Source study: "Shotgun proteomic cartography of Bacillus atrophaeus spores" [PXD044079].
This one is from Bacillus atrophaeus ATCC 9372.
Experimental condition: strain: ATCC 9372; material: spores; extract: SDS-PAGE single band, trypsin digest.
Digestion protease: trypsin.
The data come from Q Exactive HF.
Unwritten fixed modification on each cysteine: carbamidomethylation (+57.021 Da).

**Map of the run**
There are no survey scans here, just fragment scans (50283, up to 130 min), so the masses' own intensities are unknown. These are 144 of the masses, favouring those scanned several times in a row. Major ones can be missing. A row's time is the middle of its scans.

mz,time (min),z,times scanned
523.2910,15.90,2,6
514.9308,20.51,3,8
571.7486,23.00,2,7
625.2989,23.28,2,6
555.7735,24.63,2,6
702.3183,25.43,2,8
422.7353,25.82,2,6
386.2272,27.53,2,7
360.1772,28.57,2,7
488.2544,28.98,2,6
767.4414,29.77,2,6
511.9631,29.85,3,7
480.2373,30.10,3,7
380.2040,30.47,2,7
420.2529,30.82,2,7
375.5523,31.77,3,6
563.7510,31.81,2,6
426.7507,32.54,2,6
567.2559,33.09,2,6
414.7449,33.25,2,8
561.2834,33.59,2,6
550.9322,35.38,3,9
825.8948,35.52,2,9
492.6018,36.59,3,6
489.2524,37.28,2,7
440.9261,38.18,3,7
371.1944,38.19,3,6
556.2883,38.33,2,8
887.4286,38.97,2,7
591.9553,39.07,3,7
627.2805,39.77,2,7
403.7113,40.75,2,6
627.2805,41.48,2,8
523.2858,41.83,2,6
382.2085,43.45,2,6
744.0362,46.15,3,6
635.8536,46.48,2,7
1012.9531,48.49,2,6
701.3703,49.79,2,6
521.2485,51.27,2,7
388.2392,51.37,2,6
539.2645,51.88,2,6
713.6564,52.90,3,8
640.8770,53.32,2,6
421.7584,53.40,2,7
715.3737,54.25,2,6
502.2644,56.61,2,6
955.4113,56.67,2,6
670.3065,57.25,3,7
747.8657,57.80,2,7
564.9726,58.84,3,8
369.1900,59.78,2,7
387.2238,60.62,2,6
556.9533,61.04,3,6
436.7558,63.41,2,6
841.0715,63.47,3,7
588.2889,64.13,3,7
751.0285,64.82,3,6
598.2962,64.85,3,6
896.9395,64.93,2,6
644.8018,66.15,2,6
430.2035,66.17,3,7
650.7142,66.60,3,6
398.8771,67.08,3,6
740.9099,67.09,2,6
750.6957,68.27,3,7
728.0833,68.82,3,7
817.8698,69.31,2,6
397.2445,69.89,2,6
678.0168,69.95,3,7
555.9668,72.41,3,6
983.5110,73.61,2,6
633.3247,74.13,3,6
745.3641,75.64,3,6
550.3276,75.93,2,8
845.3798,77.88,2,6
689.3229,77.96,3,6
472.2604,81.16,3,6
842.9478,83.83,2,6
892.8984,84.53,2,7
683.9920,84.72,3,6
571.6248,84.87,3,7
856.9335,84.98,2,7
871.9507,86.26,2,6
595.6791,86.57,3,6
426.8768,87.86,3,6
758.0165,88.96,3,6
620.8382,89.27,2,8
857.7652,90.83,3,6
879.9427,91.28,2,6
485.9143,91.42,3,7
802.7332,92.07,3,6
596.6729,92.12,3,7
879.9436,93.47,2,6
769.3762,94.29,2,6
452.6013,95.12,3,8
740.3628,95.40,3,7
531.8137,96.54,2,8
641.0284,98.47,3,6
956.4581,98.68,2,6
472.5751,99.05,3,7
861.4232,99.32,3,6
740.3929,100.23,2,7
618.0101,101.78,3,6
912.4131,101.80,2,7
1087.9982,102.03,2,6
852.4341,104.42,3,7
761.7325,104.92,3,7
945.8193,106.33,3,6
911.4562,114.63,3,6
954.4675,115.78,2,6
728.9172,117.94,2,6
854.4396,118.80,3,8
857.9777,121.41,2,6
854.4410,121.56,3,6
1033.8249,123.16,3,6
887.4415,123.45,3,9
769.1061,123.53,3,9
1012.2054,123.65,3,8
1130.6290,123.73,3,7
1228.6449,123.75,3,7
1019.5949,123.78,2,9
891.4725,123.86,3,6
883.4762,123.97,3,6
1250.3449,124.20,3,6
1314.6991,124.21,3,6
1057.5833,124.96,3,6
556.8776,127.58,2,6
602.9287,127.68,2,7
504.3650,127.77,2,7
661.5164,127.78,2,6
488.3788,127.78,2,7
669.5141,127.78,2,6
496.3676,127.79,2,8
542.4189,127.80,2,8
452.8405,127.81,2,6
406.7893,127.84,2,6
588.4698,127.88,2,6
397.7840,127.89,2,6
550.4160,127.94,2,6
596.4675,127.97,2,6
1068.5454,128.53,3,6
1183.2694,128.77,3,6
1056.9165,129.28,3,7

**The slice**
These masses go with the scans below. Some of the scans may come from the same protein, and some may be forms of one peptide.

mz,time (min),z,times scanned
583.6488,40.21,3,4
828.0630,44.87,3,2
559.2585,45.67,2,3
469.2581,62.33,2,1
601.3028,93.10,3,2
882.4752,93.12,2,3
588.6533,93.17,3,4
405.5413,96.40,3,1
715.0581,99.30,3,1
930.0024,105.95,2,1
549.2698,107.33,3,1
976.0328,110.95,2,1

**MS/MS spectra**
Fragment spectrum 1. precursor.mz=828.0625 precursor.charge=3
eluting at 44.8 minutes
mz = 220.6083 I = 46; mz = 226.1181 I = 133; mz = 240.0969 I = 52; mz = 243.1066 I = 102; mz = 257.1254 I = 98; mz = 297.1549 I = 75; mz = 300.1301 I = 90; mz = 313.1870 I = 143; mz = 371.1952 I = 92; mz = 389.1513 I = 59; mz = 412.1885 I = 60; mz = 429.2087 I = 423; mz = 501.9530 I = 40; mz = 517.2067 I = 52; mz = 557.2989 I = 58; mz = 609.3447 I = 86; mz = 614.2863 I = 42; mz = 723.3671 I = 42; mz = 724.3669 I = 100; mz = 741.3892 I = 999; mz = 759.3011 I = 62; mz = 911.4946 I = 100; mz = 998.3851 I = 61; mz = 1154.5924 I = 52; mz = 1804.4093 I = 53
Assigned peaks: 724.37 is y6, 243.11 is b3 +GGQ, 300.13 is b4 +G
Likeliest peptide: GGQGSDPDTGDGAGLMVQIPDAFFK at M+2 - 50%

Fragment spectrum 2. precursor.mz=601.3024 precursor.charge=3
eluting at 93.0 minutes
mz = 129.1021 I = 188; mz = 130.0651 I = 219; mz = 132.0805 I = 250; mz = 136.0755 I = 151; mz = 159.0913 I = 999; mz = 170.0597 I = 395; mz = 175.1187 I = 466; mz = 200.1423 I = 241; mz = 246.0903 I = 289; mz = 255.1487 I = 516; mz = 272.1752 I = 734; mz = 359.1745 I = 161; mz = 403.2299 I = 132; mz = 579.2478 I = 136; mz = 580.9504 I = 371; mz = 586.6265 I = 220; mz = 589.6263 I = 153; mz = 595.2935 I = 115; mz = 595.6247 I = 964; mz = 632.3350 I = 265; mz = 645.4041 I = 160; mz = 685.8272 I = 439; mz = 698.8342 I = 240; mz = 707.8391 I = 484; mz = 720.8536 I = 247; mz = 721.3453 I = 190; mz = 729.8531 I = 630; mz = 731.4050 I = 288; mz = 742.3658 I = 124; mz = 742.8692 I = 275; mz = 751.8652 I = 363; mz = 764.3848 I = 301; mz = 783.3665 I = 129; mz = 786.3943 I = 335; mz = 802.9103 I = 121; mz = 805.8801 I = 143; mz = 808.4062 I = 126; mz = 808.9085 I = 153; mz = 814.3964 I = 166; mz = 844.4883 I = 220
Assigned peaks: 175.12 is y1 +R, 645.40 is y5, 751.87 is y13^2, 808.41 is y14^2 +L, 814.40 is b14^2, 742.87 is y13-H2O^2, 805.88 is b14-NH3^2, 272.18 is a2, 595.29 is p-H2O^3, 595.62 is p-NH3^3, 159.09 is immonium W, 808.91 is y14^2 13C
Likeliest peptide: WLGGTLTNFETIQKR and a calcium ion in place of two protons (+37.947 Da), position not fixed by the fragments - 40%

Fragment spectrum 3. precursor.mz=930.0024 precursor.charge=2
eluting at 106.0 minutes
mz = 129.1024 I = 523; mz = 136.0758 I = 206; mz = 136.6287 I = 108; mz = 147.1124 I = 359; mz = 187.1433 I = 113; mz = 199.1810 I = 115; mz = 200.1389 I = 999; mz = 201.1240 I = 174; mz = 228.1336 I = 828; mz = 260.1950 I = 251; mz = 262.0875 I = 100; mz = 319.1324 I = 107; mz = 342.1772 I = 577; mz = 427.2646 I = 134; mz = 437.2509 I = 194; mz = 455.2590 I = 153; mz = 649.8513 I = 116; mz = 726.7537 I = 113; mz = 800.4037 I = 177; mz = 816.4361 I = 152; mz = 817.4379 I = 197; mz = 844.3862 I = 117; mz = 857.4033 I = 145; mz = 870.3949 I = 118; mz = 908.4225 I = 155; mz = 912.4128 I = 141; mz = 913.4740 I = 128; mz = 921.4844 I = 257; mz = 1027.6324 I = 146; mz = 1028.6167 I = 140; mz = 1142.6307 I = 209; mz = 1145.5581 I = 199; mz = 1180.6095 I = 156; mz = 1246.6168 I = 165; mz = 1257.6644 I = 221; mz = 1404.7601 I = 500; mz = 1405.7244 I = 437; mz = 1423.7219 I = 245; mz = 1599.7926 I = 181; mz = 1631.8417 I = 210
Assigned peaks: 147.11 is y1 +K, 260.20 is y2 +L, 1027.63 is y8, 1142.63 is y9 +D, 1257.66 is y10 +D, 1404.76 is y11 +F, 1631.84 is y13 +NI, 816.44 is y13^2, 228.13 is b2 +NI, 342.18 is b3 +N, 455.26 is b4 +I, 1599.79 is b13, 800.40 is b13^2, 129.10 is y1-H2O, 437.25 is b4-H2O, 200.14 is a2, 427.26 is a4, 921.48 is p-NH3^2
Likeliest peptide: NINIFDDQERLQLLK - 99%

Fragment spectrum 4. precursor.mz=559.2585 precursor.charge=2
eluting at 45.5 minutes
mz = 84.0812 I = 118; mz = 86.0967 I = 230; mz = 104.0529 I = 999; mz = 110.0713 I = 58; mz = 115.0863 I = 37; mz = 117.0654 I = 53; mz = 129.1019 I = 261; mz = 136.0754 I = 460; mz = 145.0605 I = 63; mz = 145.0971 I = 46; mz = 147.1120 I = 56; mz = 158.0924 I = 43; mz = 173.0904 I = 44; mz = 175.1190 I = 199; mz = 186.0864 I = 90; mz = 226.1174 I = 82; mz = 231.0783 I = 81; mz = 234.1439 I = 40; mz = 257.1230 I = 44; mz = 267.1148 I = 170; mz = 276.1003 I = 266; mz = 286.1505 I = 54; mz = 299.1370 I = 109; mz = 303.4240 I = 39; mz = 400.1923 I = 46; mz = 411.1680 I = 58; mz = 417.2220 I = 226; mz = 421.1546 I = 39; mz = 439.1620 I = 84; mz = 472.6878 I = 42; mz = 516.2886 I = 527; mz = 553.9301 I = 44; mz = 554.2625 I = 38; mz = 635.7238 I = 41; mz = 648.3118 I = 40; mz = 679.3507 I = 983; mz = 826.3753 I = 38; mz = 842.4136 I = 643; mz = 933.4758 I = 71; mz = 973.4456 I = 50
Assigned peaks: 175.12 is y1 +R, 417.22 is y3 +NQ, 516.29 is y4 +V, 679.35 is y5 +Y, 842.41 is y6 +Y, 973.45 is y7 +M, 145.06 is b2 +SG, 276.10 is b3 +M, 439.16 is b4 +Y, 158.09 is y1-NH3, 286.15 is y2-NH3, 400.19 is y3-NH3, 421.15 is b4-H2O, 117.07 is a2, 411.17 is a4, 104.05 is immonium M, 136.08 is immonium Y
Likeliest peptide: SGMYYVNQR - 99%

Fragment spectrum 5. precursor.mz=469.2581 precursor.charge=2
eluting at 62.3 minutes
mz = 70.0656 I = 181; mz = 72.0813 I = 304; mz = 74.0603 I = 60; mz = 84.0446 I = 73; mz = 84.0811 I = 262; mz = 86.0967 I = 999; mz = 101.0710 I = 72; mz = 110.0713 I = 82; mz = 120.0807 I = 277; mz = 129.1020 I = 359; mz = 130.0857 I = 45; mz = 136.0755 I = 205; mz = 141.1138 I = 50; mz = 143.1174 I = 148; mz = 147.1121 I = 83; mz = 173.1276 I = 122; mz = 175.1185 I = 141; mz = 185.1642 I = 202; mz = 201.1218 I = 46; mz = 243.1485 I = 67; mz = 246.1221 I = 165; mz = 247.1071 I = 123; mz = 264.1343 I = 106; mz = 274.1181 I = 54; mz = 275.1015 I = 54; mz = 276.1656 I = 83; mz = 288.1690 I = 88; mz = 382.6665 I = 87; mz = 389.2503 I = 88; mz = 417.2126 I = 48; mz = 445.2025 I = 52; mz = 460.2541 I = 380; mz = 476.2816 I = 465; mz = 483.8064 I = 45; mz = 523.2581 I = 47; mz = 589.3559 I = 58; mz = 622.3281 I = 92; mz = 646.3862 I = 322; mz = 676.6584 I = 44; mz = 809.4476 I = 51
Assigned peaks: 175.12 is y1 +R, 276.17 is y2 +T, 389.25 is y3 +L, 476.28 is y4 +S, 646.39 is y6 +GI, 809.45 is y7 +Y, 274.12 is b2-H2O, 275.10 is b2-NH3, 445.20 is b4-NH3, 101.07 is a1, 264.13 is a2, 460.25 is p-H2O^2, 173.13 is int(IS-CO), 201.12 is int(IS), 74.06 is immonium T, 84.04 is immonium Q-NH3, 86.10 is immonium L/I, 136.08 is immonium Y
Likeliest peptide: QYGISLTR - 99%

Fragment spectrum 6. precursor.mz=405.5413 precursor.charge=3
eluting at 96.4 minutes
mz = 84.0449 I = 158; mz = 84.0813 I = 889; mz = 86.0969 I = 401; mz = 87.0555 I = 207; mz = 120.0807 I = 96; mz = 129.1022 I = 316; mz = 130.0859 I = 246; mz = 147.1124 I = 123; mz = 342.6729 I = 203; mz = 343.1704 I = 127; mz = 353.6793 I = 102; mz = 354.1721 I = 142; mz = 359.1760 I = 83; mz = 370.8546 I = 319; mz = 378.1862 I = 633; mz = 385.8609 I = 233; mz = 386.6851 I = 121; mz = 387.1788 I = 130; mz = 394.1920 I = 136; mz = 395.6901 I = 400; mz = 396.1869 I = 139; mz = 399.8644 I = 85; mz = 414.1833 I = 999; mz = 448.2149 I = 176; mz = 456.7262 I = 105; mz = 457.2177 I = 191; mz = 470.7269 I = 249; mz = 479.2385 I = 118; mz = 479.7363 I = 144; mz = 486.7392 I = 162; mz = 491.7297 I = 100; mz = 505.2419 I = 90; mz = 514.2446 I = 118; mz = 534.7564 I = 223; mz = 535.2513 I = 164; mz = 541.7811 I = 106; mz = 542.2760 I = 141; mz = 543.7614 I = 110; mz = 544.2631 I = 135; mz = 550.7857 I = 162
Assigned peaks: nothing assigned
Likeliest peptide: not identified

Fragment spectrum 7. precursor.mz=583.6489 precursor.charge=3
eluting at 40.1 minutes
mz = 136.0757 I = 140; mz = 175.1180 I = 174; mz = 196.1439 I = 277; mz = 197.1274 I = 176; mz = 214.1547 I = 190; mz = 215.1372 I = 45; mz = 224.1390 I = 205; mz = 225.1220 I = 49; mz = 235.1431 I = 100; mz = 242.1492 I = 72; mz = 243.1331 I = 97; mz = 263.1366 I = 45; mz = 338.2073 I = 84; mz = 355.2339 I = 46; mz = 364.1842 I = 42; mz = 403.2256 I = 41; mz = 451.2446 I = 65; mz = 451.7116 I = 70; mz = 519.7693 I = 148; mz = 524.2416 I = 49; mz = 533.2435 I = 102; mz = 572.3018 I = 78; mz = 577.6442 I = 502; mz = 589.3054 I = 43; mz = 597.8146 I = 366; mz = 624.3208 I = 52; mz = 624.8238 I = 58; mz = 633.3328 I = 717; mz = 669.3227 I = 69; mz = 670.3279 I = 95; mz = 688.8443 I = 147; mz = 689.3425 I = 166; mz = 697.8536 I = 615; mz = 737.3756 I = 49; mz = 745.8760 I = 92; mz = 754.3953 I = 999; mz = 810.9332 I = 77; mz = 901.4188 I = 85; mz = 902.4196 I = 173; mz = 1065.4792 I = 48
Assigned peaks: 175.12 is y1 +R, 451.24 is y7^2, 519.77 is y8^2 +H, 597.81 is y10^2 +GV, 633.33 is y11^2 +A, 697.85 is y12^2 +E, 810.93 is y14^2 +LL, 242.15 is b2 +QL, 355.23 is b3 +L, 737.38 is y6-NH3, 589.31 is y10-NH3^2, 624.32 is y11-H2O^2, 624.82 is y11-NH3^2, 688.84 is y12-H2O^2, 689.34 is y12-NH3^2, 745.88 is y13-NH3^2, 224.14 is b2-H2O, 225.12 is b2-NH3, 338.21 is b3-NH3, 214.15 is a2, 577.64 is p-H2O^3, 215.14 is int(LE-CO), 243.13 is int(LE)
Likeliest peptide: QLLEAGVHFGHQTRR - 99%

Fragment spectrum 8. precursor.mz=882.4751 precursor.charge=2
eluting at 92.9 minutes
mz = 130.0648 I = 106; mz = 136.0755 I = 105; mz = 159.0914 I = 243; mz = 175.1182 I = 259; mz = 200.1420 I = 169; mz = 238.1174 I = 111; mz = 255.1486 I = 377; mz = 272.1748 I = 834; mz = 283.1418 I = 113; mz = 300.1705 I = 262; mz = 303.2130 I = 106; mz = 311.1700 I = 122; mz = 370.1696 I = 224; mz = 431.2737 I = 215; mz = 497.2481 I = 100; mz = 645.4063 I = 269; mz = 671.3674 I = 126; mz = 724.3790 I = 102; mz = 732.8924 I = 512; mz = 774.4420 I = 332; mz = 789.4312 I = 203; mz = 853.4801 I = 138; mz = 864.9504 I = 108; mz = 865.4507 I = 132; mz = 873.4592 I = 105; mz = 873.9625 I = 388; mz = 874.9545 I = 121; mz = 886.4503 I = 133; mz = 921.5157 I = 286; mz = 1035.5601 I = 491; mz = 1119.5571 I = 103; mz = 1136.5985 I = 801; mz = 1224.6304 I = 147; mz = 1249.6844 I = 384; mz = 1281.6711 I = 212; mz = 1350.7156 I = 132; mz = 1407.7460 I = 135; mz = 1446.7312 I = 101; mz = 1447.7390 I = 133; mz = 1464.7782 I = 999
Assigned peaks: 175.12 is y1 +R, 303.21 is y2 +K, 431.27 is y3 +Q, 645.41 is y5 +TI, 774.44 is y6 +E, 921.52 is y7 +F, 1035.56 is y8 +N, 1136.60 is y9 +T, 1249.68 is y10 +L, 1350.72 is y11 +T, 1407.75 is y12 +G, 1464.78 is y13 +G, 732.89 is y13^2, 789.43 is y14^2 +L, 300.17 is b2 +WL, 1119.56 is b10, 1447.74 is y13-NH3, 724.38 is y13-NH3^2, 497.25 is b5-H2O, 272.17 is a2, 873.46 is p-H2O^2, 873.96 is p-NH3^2, 159.09 is immonium W
Likeliest peptide: WLGGTLTNFETIQKR - 99%

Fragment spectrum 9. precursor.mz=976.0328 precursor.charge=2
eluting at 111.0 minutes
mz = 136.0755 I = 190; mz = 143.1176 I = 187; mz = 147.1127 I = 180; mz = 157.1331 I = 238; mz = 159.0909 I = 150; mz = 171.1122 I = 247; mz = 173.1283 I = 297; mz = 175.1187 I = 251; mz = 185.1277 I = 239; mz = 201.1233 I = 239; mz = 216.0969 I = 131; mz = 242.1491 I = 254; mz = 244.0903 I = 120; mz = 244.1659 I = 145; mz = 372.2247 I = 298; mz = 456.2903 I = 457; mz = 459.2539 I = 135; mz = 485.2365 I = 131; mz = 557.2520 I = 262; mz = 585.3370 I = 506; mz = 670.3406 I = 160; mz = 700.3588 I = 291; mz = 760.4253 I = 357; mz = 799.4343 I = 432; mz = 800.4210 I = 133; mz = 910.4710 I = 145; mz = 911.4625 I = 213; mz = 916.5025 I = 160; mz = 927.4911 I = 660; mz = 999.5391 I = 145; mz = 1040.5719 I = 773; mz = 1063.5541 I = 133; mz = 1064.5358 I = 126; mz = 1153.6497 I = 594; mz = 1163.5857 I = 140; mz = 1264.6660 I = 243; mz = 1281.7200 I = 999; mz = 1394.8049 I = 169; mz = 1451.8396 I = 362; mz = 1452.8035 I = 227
Assigned peaks: 175.12 is y1 +R, 456.29 is y4 +PAL, 585.34 is y5 +E, 700.36 is y6 +D, 799.43 is y7 +V, 927.49 is y8 +Q, 1040.57 is y9 +I, 1153.65 is y10 +I, 1281.72 is y11 +Q, 1394.80 is y12 +I, 1451.84 is y13 +G, 185.13 is b2 +AL, 557.25 is b6, 670.34 is b7 +I, 910.47 is y8-NH3, 1264.67 is y11-NH3, 157.13 is a2, 143.12 is int(GI-CO), 171.11 is int(GI), 242.15 is int(IQ), 244.09 is int(DAG)
Likeliest peptide: ALEDAGIQIIQVDEPALR - 99%

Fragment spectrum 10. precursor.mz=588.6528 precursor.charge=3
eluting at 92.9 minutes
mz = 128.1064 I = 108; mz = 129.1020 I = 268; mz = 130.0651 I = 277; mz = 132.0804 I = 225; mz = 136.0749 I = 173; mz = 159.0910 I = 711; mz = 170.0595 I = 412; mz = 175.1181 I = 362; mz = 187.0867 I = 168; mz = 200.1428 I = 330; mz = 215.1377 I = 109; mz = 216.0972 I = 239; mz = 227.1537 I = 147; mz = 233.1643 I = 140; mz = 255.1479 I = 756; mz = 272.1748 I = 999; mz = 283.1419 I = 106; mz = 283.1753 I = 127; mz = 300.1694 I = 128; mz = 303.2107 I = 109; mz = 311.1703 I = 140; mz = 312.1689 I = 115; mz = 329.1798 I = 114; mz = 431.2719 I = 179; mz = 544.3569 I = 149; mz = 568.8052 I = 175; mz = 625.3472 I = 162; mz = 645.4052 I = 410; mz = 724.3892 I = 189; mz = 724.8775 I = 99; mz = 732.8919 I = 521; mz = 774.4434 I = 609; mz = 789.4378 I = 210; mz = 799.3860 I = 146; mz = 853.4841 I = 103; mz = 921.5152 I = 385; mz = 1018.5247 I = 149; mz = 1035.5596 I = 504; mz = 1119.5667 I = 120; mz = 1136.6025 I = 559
The same neutral mass as scan 8, at another charge and at about the same time. The peaks in common include scan 8's y3, y5, y6, y7, y8, y9, y13^2 and y14^2.
Assigned peaks: 175.12 is y1 +R, 303.21 is y2 +K, 431.27 is y3 +Q, 544.36 is y4 +I, 645.41 is y5 +T, 774.44 is y6 +E, 921.52 is y7 +F, 1035.56 is y8 +N, 1136.60 is y9 +T, 568.81 is y9^2, 625.35 is y10^2 +L, 732.89 is y13^2 +GGT, 789.44 is y14^2 +L, 300.17 is b2 +WL, 1018.52 is y8-NH3, 724.39 is y13-NH3^2, 272.17 is a2, 215.14 is int(TL), 216.10 is int(TN), 311.17 is int(LTN-H2O), 329.18 is int(LTN), 159.09 is immonium W
Likeliest peptide: WLGGTLTNFETIQKR - 99%

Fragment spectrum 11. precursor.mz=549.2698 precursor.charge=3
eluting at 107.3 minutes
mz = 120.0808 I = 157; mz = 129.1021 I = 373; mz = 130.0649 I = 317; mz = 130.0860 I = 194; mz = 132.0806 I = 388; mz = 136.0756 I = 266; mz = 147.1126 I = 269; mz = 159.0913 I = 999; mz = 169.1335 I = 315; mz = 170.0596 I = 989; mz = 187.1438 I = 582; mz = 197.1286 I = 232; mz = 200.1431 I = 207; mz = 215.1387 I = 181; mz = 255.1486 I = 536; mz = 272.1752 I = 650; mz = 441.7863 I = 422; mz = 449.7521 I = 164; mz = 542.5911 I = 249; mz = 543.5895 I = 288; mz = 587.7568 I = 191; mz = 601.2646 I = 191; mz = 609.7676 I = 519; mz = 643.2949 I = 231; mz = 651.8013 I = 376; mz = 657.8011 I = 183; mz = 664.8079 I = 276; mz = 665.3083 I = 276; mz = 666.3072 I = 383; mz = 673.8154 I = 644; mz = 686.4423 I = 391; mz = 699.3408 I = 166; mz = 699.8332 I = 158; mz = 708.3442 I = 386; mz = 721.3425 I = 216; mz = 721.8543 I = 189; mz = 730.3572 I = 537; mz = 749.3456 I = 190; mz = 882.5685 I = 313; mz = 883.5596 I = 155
Assigned peaks: 147.11 is y1 +K, 673.82 is y12^2, 730.36 is y13^2 +L, 129.10 is y1-H2O, 130.09 is y1-NH3, 664.81 is y12-H2O^2, 665.31 is y12-NH3^2, 721.85 is y13-NH3^2, 272.18 is a2, 543.59 is p-NH3^3, 120.08 is immonium F, 159.09 is immonium W
Likeliest peptide: WLGGTLTNFETIQK with a potassium ion in place of a proton (+37.956 Da); the site is not settled - 35%

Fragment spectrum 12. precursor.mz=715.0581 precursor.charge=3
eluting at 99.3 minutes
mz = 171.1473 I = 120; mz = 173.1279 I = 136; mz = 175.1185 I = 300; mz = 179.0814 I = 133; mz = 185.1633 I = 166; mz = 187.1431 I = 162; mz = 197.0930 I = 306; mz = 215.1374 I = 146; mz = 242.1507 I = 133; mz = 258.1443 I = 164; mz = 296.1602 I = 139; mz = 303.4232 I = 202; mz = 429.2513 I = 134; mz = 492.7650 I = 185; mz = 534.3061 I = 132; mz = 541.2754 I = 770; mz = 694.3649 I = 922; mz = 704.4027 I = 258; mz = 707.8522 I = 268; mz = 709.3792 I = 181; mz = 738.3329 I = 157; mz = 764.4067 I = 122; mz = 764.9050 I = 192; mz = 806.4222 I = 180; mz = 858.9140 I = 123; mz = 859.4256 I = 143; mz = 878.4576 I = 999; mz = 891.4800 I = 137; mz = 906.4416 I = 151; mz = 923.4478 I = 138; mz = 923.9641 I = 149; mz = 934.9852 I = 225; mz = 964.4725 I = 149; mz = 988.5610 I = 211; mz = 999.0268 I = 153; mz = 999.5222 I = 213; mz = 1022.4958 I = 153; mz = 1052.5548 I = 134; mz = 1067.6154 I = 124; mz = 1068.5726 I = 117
Assigned peaks: 541.28 is b8^2, 707.85 is b11^2 +GIY, 764.41 is b12^2 +I, 878.46 is b14^2 +ID, 934.99 is b15^2 +L, 999.03 is b16^2 +Q, 258.14 is y2-NH3, 988.56 is y8-NH3, 709.38 is p-NH3^3, 764.91 is b12^2 13C, 999.52 is b16^2 13C
Likeliest peptide: RYIFTERN(deam)GIYIIDLQK - 55%

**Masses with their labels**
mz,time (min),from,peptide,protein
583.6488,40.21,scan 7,QLLEAGVHFGHQTRR,rpsB
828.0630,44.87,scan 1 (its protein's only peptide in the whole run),GGQGSDPDTGDGAGLMVQIPDAFFK at M+2 (uncertain),"Glutamate synthase (Large subunit) (A0ABN3Z964), if the peptide is right (rests on one peptide)"
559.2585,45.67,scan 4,SGMYYVNQR,rpsB
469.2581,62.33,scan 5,QYGISLTR,DUF2624 domain-containing protein (A0ABM5LZ27)
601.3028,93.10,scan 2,"WLGGTLTNFETIQKR and a calcium ion in place of two protons (+37.947 Da), position not fixed by the fragments (only a guess)","rpsB, if the peptide is right"
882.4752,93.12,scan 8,WLGGTLTNFETIQKR,rpsB
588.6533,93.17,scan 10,WLGGTLTNFETIQKR,rpsB
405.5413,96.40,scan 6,no label,-
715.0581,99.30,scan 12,RYIFTERN(deam)GIYIIDLQK (uncertain),"rpsB, if the peptide is right"
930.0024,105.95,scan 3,NINIFDDQERLQLLK,DUF2624 domain-containing protein (A0ABM5LZ27)
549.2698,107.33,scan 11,"WLGGTLTNFETIQK, carrying a potassium ion in place of a proton (+37.956 Da) at an undetermined site (only a guess)","rpsB, if the peptide is right"
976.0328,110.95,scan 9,ALEDAGIQIIQVDEPALR,metE

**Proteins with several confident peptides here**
- Scans 3 and 5: 2 peptides of DUF2624 domain-containing protein (BATR1942_10870, A0ABM5LZ27). These scans cover residues 26-33 and 47-61 of its 84 residues.
- Scans 4, 7, 8 and 10: 3 peptides of Small ribosomal subunit protein uS2 (rpsB, A0ABM5LWD6). These scans cover residues 8-22 and 87-110 of its 243 residues. Scans 2, 11 and 12 may belong here too.